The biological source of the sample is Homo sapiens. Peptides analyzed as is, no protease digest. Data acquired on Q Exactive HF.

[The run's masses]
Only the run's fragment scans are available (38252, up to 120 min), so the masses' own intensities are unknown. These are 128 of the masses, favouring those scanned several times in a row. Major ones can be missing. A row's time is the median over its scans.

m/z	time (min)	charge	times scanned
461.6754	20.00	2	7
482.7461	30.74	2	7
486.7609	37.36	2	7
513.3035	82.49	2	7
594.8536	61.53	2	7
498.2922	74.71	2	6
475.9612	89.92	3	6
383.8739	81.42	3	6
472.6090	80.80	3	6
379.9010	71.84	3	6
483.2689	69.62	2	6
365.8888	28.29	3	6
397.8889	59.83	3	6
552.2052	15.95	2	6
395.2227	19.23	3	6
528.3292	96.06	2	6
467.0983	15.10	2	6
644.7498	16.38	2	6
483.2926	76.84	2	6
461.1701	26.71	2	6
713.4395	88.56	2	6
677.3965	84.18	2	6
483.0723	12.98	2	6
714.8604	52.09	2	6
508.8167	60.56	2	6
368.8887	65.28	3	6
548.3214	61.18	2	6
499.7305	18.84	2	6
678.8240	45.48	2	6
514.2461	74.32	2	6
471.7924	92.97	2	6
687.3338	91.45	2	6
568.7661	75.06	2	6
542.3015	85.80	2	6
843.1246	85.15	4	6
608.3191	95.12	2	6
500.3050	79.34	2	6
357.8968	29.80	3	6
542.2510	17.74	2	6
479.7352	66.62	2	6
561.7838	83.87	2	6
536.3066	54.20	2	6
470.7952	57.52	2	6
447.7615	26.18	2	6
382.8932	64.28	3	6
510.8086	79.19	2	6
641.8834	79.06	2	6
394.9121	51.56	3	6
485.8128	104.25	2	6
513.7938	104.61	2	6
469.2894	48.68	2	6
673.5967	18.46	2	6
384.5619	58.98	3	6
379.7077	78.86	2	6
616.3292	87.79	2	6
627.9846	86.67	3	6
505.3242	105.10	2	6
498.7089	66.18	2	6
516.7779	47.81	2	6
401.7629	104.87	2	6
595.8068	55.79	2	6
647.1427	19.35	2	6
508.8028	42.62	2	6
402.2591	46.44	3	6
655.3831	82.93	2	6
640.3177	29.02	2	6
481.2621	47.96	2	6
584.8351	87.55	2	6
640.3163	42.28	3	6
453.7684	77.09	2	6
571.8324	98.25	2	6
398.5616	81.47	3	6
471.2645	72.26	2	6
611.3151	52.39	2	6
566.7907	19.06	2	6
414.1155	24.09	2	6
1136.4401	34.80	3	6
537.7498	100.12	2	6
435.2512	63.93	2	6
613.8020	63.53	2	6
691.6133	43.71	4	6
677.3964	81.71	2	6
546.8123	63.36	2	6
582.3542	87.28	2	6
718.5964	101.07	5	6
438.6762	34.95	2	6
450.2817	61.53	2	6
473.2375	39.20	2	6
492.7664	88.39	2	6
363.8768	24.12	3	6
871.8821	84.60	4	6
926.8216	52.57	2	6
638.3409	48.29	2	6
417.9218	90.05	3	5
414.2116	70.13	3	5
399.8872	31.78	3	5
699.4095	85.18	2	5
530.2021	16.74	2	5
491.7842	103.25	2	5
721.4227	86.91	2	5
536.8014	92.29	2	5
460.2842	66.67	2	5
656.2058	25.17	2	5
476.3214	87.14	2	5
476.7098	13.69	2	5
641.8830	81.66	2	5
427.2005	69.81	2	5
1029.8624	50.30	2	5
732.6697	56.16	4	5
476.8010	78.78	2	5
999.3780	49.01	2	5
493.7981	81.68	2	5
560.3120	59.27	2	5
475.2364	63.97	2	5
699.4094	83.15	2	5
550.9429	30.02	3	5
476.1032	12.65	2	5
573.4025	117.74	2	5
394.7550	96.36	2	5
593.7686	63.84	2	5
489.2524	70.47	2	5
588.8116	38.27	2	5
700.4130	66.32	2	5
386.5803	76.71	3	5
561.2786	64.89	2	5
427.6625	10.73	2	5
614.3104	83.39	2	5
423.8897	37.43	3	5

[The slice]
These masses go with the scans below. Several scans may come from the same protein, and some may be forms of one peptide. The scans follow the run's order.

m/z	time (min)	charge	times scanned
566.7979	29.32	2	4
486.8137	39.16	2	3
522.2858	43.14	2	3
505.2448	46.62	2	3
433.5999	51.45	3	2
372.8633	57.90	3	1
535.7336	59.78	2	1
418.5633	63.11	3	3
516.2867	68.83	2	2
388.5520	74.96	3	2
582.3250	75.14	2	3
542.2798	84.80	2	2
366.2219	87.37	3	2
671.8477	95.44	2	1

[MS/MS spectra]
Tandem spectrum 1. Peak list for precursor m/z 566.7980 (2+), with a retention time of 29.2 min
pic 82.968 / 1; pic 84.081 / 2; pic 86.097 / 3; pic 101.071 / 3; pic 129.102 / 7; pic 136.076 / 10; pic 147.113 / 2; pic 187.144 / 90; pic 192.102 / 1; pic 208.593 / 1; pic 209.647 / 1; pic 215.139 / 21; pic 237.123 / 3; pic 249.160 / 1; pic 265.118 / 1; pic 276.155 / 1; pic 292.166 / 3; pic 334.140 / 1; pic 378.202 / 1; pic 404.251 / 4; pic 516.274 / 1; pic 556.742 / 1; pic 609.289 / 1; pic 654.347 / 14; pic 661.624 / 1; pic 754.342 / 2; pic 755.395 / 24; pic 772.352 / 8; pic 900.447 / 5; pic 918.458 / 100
Proposed sequence: TIYTSYKEK
Conf.: 99%
From: Signal peptidase complex subunit 2 (SPCS2, Q15005)
Marked peaks: 147.113: y1 | 276.155: y2 | 404.251: y3 | 654.347: y5 | 755.395: y6 | 918.458: y7 | 516.274: y8 2+ | 215.139: b2 | 378.202: b3 | 129.102: y1-H2O | 900.447: y7-H2O | 187.144: a2 | 237.123: YT-CO internal | 265.118: YT internal | 292.166: YK internal | 84.081: immonium K-NH3 | 86.097: immonium L/I | 136.076: immonium Y

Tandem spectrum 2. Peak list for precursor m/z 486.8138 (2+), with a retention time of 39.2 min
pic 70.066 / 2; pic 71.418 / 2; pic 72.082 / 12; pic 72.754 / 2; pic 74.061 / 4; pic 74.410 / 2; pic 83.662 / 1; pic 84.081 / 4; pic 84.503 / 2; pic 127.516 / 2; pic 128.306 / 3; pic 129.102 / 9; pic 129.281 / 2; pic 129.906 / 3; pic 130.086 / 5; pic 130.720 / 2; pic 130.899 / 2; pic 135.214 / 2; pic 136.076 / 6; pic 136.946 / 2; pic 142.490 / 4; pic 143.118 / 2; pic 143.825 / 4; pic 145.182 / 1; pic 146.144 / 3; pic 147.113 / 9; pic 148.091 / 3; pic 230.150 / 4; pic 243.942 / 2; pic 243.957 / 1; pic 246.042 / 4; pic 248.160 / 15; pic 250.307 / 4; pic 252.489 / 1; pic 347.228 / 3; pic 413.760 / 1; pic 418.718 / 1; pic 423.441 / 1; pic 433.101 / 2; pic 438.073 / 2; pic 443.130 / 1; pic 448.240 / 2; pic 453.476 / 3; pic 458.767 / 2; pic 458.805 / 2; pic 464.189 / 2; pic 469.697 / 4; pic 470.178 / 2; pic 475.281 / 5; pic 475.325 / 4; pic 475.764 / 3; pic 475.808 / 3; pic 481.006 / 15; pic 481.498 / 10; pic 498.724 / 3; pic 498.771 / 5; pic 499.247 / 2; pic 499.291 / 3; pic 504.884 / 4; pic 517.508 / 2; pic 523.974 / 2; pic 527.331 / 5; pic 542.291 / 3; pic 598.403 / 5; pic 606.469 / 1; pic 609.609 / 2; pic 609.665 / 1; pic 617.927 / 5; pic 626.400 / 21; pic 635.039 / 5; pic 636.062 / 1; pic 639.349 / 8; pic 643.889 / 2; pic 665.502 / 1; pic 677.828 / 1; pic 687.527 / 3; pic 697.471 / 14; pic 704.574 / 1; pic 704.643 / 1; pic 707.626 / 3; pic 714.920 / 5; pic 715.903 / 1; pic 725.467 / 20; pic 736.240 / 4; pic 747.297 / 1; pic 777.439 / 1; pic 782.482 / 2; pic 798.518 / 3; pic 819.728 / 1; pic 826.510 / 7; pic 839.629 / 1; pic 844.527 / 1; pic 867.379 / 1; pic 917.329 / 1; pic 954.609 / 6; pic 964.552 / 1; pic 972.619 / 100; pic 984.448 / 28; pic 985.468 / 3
Proposed sequence: KSGKPKVTK
Conf.: 85%
Not ruled out: RILSGVVTK [5%]
From: Histone H1.3 (H1-3, P16402)
Marked peaks (top candidate): 147.113: y1 | 248.160: y2 | 347.228: y3 | 475.325: y4 | 844.527: y8 | 626.400: b6 | 725.467: b7 | 826.510: b8 | 413.760: b8 2+ | 129.102: y1-H2O | 130.086: y1-NH3 | 230.150: y2-H2O | 598.403: a6 | 697.471: a7 | 798.518: a8 | 972.619: prec | 70.066: immonium P | 72.082: immonium V | 74.061: immonium T | 84.081: immonium K-NH3

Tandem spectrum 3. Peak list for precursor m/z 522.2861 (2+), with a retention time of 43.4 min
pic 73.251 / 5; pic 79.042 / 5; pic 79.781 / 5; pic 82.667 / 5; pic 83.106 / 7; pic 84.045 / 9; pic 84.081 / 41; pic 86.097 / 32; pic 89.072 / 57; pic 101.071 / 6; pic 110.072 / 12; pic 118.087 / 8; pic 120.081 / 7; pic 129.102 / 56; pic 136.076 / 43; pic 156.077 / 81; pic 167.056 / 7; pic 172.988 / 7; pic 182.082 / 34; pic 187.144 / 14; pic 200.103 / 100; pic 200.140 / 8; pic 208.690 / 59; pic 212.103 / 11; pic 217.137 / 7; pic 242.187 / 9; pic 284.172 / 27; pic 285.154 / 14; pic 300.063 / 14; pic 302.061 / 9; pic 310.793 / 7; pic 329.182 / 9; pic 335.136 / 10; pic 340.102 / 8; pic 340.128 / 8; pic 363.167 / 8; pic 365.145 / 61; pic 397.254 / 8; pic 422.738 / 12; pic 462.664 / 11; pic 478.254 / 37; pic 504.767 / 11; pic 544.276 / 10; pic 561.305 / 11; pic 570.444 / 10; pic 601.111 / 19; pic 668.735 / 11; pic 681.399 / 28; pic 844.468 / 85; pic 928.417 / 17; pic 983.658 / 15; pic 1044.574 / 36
Proposed sequence: AQYGNILKH
Conf.: 99%
From: Nucleoporin NUP35 (NUP35, Q8NFH5)
Marked peaks: 156.077: y1 | 284.172: y2 | 397.254: y3 | 681.399: y6 | 844.468: y7 | 422.738: y7 2+ | 200.103: b2 | 363.167: b3 | 478.254: y8-NH3 2+ | 242.187: LK internal | 285.154: GNI internal | 335.136: YGN internal | 84.045: immonium Q-NH3 | 84.081: immonium K-NH3 | 86.097: immonium L/I | 101.071: immonium Q | 110.072: immonium H | 136.076: immonium Y

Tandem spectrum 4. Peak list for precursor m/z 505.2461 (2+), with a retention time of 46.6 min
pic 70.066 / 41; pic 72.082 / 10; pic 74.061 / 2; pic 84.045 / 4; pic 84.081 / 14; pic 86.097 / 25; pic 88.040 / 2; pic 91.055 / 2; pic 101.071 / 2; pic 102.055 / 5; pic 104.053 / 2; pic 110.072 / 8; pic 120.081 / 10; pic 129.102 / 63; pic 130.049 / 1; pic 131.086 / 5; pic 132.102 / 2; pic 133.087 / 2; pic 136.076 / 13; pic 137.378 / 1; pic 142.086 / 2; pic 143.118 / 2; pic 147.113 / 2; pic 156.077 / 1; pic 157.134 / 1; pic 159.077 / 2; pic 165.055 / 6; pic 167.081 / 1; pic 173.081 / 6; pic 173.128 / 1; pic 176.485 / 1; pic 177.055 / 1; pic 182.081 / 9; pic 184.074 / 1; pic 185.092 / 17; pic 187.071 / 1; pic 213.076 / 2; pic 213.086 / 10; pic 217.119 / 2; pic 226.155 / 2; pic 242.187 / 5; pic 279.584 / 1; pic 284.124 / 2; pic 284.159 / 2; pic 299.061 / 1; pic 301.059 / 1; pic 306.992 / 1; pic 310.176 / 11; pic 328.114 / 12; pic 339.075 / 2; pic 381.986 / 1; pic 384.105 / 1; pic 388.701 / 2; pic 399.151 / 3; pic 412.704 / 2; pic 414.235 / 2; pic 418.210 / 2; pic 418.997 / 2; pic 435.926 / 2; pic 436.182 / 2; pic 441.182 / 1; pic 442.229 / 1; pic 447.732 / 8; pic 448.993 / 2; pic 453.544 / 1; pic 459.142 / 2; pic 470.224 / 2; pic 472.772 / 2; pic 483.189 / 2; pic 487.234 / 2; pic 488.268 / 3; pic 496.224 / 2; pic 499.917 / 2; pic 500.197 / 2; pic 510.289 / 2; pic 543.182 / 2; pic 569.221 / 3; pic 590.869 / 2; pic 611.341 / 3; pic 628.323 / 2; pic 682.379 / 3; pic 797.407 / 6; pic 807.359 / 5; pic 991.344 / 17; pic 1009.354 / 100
Proposed sequence: DPDATSLKY
Conf.: 99%
From: Chromodomain-helicase-DNA-binding protein 1-like (CHD1L, Q86WJ1)
Marked peaks: 182.081: y1 | 310.176: y2 | 510.289: y4 | 611.341: y5 | 682.379: y6 | 797.407: y7 | 447.732: y8 2+ | 213.086: b2 | 328.114: b3 | 399.151: b4 | 500.197: b5 | 569.221: b6-H2O | 88.040: a1 | 185.092: a2 | 284.124: PDA internal | 70.066: immonium P | 74.061: immonium T | 84.081: immonium K-NH3 | 86.097: immonium L/I | 136.076: immonium Y

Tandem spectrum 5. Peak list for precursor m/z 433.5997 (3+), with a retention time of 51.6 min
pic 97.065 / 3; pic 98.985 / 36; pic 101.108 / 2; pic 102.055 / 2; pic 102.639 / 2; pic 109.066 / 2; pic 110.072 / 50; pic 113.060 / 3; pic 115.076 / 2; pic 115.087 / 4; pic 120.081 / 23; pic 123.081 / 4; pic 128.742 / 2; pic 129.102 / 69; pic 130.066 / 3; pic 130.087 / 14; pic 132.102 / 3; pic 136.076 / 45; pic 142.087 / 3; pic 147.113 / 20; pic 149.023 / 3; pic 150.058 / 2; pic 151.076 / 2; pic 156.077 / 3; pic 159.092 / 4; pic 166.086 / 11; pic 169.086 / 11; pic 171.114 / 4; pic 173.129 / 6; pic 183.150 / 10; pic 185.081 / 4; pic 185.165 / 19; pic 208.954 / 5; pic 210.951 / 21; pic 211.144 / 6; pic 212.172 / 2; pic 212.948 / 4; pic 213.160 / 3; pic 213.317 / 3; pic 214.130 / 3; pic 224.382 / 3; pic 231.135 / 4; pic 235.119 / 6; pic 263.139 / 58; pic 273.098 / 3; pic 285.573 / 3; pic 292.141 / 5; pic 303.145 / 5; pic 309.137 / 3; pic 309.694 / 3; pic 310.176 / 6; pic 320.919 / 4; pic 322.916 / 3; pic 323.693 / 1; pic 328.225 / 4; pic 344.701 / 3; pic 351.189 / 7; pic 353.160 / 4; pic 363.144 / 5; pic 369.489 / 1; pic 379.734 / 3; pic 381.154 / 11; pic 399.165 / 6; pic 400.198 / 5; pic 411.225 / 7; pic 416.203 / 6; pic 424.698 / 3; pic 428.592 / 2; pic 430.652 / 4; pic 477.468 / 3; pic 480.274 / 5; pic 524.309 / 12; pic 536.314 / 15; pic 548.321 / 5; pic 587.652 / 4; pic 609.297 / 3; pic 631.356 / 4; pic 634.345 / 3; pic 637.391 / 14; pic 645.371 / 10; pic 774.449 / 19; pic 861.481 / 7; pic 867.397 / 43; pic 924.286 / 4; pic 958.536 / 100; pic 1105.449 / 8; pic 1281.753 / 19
Proposed sequence: KVLPSHLITYK
Conf.: 99%
From: Ankyrin repeat domain-containing protein SOWAHC (SOWAHC, Q53LP3)
Marked peaks: 147.113: y1 | 310.176: y2 | 411.225: y3 | 524.309: y4 | 637.391: y5 | 774.449: y6 | 861.481: y7 | 958.536: y8 | 536.314: y9 2+ | 129.102: y1-H2O | 130.087: y1-NH3 | 211.144: b2-NH3 | 645.371: b6-NH3 | 379.734: b7-NH3 2+ | 101.108: a1 | 328.225: LIT internal | 548.321: PSHLI internal | 110.072: immonium H | 136.076: immonium Y

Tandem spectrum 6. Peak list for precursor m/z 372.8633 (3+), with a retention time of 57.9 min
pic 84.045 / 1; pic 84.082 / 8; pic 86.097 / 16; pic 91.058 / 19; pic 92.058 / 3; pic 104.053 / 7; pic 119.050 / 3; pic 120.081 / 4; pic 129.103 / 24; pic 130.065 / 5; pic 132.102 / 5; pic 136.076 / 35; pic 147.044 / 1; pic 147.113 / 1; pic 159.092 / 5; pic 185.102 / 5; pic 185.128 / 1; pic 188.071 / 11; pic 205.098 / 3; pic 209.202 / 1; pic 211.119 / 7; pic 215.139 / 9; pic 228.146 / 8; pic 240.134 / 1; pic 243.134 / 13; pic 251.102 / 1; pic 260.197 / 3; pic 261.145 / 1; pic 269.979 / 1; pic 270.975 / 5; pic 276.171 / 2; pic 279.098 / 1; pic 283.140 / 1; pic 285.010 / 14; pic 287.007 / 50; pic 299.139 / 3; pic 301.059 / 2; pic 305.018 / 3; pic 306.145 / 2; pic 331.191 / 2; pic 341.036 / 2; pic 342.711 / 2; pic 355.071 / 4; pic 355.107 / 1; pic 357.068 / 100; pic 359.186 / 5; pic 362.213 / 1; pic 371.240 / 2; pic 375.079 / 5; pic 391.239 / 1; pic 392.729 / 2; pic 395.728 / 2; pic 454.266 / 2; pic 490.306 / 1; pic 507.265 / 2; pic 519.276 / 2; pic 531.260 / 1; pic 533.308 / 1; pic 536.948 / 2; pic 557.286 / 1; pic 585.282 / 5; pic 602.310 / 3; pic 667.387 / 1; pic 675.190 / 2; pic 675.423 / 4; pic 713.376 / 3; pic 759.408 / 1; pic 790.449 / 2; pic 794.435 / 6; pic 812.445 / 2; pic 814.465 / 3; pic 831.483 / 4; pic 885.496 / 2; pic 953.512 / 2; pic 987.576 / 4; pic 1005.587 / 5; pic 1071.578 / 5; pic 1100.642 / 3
Proposed sequence: YYDGKVMKL
Conf.: 99%
From: DNA topoisomerase 1 (TOP1, P11387)
Marked peaks: 132.102: y1 | 260.197: y2 | 391.239: y3 | 490.306: y4 | 675.423: y6 | 790.449: y7 | 395.728: y7 2+ | 953.512: y8 | 299.139: a2 | 84.082: immonium K-NH3 | 86.097: immonium L/I | 104.053: immonium M | 136.076: immonium Y

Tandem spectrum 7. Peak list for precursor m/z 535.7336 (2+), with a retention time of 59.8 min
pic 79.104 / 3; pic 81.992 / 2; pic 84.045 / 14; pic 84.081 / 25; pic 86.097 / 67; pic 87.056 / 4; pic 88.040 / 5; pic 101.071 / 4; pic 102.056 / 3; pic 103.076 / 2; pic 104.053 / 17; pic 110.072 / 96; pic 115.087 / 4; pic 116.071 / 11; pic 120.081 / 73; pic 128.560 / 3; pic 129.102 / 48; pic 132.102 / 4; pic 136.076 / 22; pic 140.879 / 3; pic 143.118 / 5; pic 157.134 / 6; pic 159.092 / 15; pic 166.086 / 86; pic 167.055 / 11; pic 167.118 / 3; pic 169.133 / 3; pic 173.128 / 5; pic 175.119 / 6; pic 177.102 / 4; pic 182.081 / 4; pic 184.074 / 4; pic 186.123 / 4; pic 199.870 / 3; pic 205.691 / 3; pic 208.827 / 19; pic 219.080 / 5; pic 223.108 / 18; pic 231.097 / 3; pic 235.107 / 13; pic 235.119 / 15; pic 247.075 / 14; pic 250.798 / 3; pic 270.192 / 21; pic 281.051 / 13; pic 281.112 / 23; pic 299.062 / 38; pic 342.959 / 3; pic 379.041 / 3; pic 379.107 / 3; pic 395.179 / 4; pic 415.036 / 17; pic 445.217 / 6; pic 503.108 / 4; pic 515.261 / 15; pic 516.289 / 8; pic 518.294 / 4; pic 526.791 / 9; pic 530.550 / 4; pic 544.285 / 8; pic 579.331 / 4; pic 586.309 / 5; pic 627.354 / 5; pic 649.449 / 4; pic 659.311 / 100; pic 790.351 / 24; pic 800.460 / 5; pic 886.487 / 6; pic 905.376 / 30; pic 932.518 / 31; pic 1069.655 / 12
Proposed sequence: SRSNVDMDF
Conf.: 99%
From: Coagulation factor XIII A chain (F13A1, P00488)
Marked peaks: 166.086: y1 | 281.112: y2 | 445.217: b4 | 223.108: b4 2+ | 544.285: b5 | 659.311: b6 | 790.351: b7 | 905.376: b8 | 516.289: a5 | 87.056: immonium N | 88.040: immonium D | 104.053: immonium M | 120.081: immonium F

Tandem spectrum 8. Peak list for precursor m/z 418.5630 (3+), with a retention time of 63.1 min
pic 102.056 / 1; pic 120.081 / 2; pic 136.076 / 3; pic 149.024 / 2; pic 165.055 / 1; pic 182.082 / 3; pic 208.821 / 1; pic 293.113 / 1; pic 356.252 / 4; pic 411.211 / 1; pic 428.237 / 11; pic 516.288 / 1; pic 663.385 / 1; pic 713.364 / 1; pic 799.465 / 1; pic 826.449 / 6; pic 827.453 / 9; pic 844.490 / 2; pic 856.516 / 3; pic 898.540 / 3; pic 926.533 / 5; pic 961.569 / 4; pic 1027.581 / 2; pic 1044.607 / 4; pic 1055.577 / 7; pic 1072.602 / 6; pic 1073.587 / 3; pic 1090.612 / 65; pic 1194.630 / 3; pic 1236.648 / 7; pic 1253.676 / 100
Proposed sequence: RRDLFRVEY
Conf.: 99%
From: Coagulation factor XIII A chain (F13A1, P00488)
Marked peaks: 182.082: y1 | 713.364: y5 | 826.449: y6 | 428.237: b3 | 844.490: b6 | 1072.602: b8 | 293.113: y2-H2O | 411.211: b3-NH3 | 926.533: b7-NH3 | 1055.577: b8-NH3 | 1044.607: a8 | 1253.676: prec | 102.056: immonium E | 120.081: immonium F | 136.076: immonium Y

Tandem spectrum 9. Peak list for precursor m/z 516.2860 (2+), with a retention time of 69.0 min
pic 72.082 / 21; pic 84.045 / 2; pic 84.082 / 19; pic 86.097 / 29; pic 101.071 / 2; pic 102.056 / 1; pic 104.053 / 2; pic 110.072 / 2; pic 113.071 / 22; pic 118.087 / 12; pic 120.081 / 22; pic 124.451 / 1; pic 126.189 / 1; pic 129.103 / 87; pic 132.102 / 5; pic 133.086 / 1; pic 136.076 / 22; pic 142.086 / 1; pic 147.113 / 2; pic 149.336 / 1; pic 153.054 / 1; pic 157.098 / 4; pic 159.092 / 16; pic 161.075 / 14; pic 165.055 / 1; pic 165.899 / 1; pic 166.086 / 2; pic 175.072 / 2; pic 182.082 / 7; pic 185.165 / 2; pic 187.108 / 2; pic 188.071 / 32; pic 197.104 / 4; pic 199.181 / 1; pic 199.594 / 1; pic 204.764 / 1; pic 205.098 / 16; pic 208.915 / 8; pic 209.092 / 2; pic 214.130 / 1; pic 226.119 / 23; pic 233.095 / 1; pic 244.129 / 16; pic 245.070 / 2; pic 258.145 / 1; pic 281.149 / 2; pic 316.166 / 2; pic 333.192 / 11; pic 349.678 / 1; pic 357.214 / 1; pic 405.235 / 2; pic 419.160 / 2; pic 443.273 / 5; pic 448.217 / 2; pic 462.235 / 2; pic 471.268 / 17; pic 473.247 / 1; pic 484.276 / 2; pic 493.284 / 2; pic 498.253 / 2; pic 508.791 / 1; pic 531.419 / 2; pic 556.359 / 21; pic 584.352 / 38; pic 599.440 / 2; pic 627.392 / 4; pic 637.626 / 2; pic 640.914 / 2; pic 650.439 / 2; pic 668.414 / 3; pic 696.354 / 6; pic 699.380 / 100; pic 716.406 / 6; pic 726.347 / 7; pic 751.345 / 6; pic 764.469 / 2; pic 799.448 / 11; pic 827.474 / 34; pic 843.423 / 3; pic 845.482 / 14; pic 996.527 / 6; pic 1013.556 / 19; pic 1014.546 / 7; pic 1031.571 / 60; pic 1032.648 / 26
Proposed sequence: GRSGLLDKW
Conf.: 98%
From: Signal peptidase complex subunit 2 (SPCS2, Q15005)
Marked peaks: 205.098: y1 | 333.192: y2 | 448.217: y3 | 214.130: b2 | 471.268: b5 | 584.352: b6 | 699.380: b7 | 827.474: b8 | 316.166: y2-NH3 | 197.104: b2-NH3 | 405.235: b8-H2O 2+ | 443.273: a5 | 556.359: a6 | 1031.571: prec | 258.145: SGL internal | 357.214: LDK internal | 84.082: immonium K-NH3 | 86.097: immonium L/I | 159.092: immonium W

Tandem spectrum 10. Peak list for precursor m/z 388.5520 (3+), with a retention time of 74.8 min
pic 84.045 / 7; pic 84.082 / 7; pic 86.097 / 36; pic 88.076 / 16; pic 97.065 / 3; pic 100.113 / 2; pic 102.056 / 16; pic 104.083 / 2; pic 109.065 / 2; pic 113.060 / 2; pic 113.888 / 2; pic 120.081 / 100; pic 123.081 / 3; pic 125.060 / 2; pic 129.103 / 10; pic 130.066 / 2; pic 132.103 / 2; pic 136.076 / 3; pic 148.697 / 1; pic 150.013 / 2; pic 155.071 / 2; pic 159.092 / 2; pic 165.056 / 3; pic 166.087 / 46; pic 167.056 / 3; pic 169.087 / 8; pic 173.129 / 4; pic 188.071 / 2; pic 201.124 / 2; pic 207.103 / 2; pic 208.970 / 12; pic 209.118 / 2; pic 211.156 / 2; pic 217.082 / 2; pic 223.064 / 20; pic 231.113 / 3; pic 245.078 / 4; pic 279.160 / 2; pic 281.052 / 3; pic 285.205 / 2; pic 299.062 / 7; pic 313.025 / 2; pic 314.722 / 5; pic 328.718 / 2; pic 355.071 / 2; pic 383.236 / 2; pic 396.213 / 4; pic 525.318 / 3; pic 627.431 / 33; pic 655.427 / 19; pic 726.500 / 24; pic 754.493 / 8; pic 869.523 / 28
Proposed sequence: KRLGSLVDEF
Conf.: 99%
From: X-ray repair cross-complementing protein 6 (XRCC6, P12956)
Marked peaks: 166.087: y1 | 285.205: b2 | 655.427: b6 | 754.493: b7 | 869.523: b8 | 525.318: b5-NH3 | 627.431: a6 | 726.500: a7 | 173.129: SL-CO internal | 201.124: SL internal | 217.082: DE-CO internal | 245.078: DE internal | 84.045: immonium E-H2O | 84.082: immonium K-NH3 | 86.097: immonium L/I | 102.056: immonium E | 120.081: immonium F

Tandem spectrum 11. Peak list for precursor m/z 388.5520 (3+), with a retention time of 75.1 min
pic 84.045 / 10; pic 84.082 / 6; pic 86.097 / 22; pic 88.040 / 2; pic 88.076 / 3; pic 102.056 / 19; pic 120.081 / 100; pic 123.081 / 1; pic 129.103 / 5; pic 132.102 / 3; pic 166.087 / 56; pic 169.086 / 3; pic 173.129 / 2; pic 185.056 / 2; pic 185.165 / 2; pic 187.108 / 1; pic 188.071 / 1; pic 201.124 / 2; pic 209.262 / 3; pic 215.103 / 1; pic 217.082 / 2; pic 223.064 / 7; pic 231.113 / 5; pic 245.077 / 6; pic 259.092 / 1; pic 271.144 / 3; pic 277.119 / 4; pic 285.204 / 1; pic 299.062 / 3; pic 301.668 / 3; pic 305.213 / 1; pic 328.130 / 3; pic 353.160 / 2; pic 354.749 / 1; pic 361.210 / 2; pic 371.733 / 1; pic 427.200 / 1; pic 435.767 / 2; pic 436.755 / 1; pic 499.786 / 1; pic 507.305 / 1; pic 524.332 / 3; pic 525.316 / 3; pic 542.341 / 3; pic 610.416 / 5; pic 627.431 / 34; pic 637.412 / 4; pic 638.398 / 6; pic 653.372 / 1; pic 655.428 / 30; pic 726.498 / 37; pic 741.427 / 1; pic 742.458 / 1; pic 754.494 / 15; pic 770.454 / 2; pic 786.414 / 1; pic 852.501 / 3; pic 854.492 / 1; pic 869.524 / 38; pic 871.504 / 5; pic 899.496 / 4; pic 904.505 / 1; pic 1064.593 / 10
The same precursor as scan 10 and at about the same time. Recurring here: scan 10's b2, b6, b7, b8 and y1.
Proposed sequence: KRLGSLVDEF
Conf.: 99%
From: X-ray repair cross-complementing protein 6 (XRCC6, P12956)
Marked peaks: 166.087: y1 | 285.204: b2 | 542.341: b5 | 655.428: b6 | 754.494: b7 | 869.524: b8 | 499.786: b9 2+ | 277.119: y2-H2O | 524.332: b5-H2O | 525.316: b5-NH3 | 637.412: b6-H2O | 638.398: b6-NH3 | 852.501: b8-NH3 | 627.431: a6 | 726.498: a7 | 173.129: SL-CO internal | 187.108: VD-CO internal | 201.124: SL internal | 215.103: VD internal | 217.082: DE-CO internal | 245.077: DE internal | 84.045: immonium E-H2O | 84.082: immonium K-NH3 | 86.097: immonium L/I | 88.040: immonium D | 102.056: immonium E | 120.081: immonium F

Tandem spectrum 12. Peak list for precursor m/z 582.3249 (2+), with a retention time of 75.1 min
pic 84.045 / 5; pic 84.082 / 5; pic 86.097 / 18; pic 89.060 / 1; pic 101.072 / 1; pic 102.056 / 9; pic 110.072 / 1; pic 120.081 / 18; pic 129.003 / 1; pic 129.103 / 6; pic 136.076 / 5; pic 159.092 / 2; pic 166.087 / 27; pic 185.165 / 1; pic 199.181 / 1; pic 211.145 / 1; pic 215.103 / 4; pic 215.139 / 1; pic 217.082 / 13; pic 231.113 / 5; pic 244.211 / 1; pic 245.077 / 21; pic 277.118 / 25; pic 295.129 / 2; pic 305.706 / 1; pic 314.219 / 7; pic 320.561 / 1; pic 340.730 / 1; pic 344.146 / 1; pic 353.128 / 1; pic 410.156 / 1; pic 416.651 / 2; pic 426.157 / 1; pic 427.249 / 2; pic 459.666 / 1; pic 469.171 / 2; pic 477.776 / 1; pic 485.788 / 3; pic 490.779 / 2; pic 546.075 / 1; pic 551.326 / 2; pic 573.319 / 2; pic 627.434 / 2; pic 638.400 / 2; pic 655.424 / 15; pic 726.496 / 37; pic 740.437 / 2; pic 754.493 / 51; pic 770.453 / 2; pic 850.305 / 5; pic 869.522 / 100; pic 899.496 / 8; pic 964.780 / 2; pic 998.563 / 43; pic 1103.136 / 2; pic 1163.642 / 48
Same neutral mass as scan 10, at another charge and at about the same time. Recurring here: that scan's b6, b7, b8 and y1.
Proposed sequence: KRLGSLVDEF
Conf.: 90%
From: X-ray repair cross-complementing protein 6 (XRCC6, P12956)
Marked peaks: 166.087: y1 | 295.129: y2 | 410.156: y3 | 655.424: b6 | 754.493: b7 | 869.522: b8 | 998.563: b9 | 277.118: y2-H2O | 638.400: b6-NH3 | 490.779: b9-H2O 2+ | 627.434: a6 | 726.496: a7 | 573.319: prec-H2O 2+ | 1163.642: prec | 215.103: VD internal | 217.082: DE-CO internal | 245.077: DE internal | 344.146: VDE internal | 84.045: immonium E-H2O | 84.082: immonium K-NH3 | 86.097: immonium L/I | 102.056: immonium E | 120.081: immonium F

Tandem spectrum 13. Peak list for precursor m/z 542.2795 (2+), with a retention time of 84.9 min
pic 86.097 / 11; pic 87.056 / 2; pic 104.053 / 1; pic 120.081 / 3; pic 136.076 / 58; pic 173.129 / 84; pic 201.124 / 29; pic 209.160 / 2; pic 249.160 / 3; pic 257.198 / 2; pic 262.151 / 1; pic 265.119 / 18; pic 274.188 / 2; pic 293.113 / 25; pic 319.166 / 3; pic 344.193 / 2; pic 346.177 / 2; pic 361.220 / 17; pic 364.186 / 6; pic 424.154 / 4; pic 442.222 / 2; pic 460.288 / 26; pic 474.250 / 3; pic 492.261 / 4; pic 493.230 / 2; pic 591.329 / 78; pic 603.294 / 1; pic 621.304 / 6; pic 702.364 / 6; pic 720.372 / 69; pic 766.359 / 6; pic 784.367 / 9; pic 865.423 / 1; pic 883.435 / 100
Proposed sequence: SLYEMVSRV
Conf.: 99%
From: FACT complex subunit SSRP1 (SSRP1, Q08945)
Marked peaks: 274.188: y2 | 361.220: y3 | 460.288: y4 | 591.329: y5 | 720.372: y6 | 883.435: y7 | 442.222: y7 2+ | 201.124: b2 | 364.186: b3 | 493.230: b4 | 344.193: y3-NH3 | 702.364: y6-H2O | 865.423: y7-H2O | 346.177: b3-H2O | 173.129: a2 | 265.119: YE-CO internal | 293.113: YE internal | 424.154: YEM internal | 474.250: MVSR internal | 86.097: immonium L/I | 104.053: immonium M | 136.076: immonium Y

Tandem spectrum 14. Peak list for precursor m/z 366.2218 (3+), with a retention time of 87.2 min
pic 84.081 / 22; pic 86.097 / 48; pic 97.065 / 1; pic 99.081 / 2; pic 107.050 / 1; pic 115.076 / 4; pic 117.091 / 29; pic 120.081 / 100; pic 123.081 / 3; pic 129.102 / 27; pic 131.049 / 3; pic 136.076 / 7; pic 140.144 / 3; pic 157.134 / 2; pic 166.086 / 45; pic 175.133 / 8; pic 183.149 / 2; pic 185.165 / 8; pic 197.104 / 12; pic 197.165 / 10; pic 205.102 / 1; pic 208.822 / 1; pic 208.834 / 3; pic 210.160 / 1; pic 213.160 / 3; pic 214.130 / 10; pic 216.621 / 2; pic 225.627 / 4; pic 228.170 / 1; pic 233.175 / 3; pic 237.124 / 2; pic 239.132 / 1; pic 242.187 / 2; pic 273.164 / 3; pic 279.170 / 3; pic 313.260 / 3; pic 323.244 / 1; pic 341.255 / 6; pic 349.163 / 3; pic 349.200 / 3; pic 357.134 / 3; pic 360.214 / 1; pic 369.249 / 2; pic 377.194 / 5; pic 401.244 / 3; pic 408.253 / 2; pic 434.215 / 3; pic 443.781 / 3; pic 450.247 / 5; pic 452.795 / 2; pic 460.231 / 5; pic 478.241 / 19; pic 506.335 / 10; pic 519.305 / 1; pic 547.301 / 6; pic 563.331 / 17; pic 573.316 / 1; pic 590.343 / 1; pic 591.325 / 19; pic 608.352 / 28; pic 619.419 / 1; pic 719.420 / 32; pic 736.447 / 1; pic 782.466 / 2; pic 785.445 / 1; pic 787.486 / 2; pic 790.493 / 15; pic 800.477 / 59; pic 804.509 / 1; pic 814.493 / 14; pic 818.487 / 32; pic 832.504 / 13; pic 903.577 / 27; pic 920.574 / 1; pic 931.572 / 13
Proposed sequence: GRYTIKVLF
Conf.: 99%
From: Filamin-B (FLNB, O75369)
Marked peaks: 166.086: y1 | 279.170: y2 | 506.335: y4 | 619.419: y5 | 214.130: b2 | 377.194: b3 | 478.241: b4 | 591.325: b5 | 719.420: b6 | 360.214: b6 2+ | 818.487: b7 | 931.572: b8 | 197.104: b2-NH3 | 460.231: b4-H2O | 573.316: b5-H2O | 800.477: b7-H2O | 349.200: a3 | 450.247: a4 | 563.331: a5 | 790.493: a7 | 903.577: a8 | 185.165: VL-CO internal | 213.160: VL internal | 228.170: KV internal | 242.187: IK internal | 341.255: IKV internal | 84.081: immonium K-NH3 | 86.097: immonium L/I | 120.081: immonium F | 136.076: immonium Y

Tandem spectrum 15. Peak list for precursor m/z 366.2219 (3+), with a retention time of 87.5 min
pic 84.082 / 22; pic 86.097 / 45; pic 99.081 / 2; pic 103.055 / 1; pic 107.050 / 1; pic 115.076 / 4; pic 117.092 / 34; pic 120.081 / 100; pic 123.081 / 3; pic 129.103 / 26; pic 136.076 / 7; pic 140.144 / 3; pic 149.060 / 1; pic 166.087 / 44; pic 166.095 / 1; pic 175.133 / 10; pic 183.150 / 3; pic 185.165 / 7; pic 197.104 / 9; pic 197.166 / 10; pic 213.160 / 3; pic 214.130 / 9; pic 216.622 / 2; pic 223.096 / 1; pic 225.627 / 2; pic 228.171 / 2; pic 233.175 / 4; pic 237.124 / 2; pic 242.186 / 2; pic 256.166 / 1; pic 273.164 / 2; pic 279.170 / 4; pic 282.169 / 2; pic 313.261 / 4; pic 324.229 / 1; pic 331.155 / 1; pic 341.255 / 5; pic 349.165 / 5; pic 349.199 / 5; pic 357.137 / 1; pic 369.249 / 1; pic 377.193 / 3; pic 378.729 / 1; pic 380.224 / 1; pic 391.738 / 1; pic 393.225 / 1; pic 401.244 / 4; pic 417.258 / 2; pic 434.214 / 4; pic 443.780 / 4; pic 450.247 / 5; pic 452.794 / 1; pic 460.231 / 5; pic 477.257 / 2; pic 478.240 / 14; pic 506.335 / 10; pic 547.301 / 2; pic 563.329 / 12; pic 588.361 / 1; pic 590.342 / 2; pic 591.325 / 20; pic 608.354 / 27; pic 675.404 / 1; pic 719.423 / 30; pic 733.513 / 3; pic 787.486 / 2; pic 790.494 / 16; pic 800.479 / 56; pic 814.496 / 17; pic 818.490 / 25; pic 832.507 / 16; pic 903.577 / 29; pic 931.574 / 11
Same precursor as scan 14 and at about the same time. Recurring here: that scan's b4, b5, b6, b7, b8, y1, y2 and y4.
Proposed sequence: GRYTIKVLF
Conf.: 99%
From: Filamin-B (FLNB, O75369)
Marked peaks: 166.087: y1 | 279.170: y2 | 506.335: y4 | 214.130: b2 | 377.193: b3 | 478.240: b4 | 591.325: b5 | 719.423: b6 | 818.490: b7 | 931.574: b8 | 197.104: b2-NH3 | 460.231: b4-H2O | 800.479: b7-H2O | 349.199: a3 | 450.247: a4 | 563.329: a5 | 790.494: a7 | 903.577: a8 | 185.165: VL-CO internal | 213.160: VL internal | 228.171: KV internal | 242.186: IK internal | 341.255: IKV internal | 84.082: immonium K-NH3 | 86.097: immonium L/I | 120.081: immonium F | 136.076: immonium Y

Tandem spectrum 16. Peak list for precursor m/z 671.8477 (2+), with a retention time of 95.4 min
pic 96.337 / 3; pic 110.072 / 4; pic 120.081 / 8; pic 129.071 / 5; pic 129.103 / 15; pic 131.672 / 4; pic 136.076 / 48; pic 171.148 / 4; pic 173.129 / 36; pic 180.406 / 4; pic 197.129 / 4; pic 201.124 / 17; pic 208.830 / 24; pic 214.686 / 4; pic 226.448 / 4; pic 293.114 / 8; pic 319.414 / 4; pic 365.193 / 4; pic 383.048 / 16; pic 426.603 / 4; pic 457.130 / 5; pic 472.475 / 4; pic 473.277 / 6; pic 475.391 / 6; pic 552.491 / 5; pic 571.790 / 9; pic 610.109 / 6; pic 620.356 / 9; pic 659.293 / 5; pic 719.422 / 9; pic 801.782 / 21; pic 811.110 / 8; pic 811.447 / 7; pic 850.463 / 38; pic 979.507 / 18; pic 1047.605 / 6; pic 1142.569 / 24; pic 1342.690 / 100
Compared with scan 13, the neutral mass is about 259.14 Da heavier. Shared peaks include that scan's b2. Shifted by that mass: that scan's y3 to 620.356 (y5 here), y4 to 719.422 (y6 here), y5 to 850.463 (y7 here), y6 to 979.507 (y8 here), y7 to 1142.569 (y9 here).
Proposed sequence: SLYEMVSRVMK
Conf.: 99%
From: FACT complex subunit SSRP1 (SSRP1, Q08945)
Marked peaks: 620.356: y5 | 719.422: y6 | 850.463: y7 | 979.507: y8 | 1142.569: y9 | 571.790: y9 2+ | 201.124: b2 | 129.103: y1-H2O | 173.129: a2 | 1342.690: prec | 293.114: YE internal | 136.076: immonium Y

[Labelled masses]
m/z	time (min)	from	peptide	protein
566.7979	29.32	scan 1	TIYTSYKEK	SPCS2
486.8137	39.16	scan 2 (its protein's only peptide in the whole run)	KSGKPKVTK	H1-3 (rests on one peptide)
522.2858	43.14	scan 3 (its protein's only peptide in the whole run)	AQYGNILKH	NUP35 (rests on one peptide)
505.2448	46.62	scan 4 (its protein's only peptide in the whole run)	DPDATSLKY	CHD1L (rests on one peptide)
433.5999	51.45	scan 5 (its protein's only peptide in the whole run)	KVLPSHLITYK	SOWAHC (rests on one peptide)
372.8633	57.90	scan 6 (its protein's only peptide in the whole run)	YYDGKVMKL	TOP1 (rests on one peptide)
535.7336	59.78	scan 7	SRSNVDMDF	F13A1
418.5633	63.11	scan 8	RRDLFRVEY	F13A1
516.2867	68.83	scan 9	GRSGLLDKW	SPCS2
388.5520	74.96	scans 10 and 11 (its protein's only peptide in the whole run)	KRLGSLVDEF	XRCC6 (rests on one peptide)
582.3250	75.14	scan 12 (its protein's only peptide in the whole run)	KRLGSLVDEF	XRCC6 (rests on one peptide)
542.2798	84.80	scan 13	SLYEMVSRV	SSRP1
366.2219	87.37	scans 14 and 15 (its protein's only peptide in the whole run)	GRYTIKVLF	FLNB (rests on one peptide)
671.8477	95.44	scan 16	SLYEMVSRVMK	SSRP1

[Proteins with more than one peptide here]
- Scans 1 and 9: 2 peptides of Signal peptidase complex subunit 2 (SPCS2, Q15005). These scans cover residues 31-39 and 129-137 of its 226 residues.
- Scans 7 and 8: 2 peptides of Coagulation factor XIII A chain (F13A1, P00488). These scans cover residues 96-104 and 515-523 of its 732 residues.
- Scans 13 and 16: 2 peptides of FACT complex subunit SSRP1 (SSRP1, Q08945). These scans cover residues 309-319 of its 709 residues.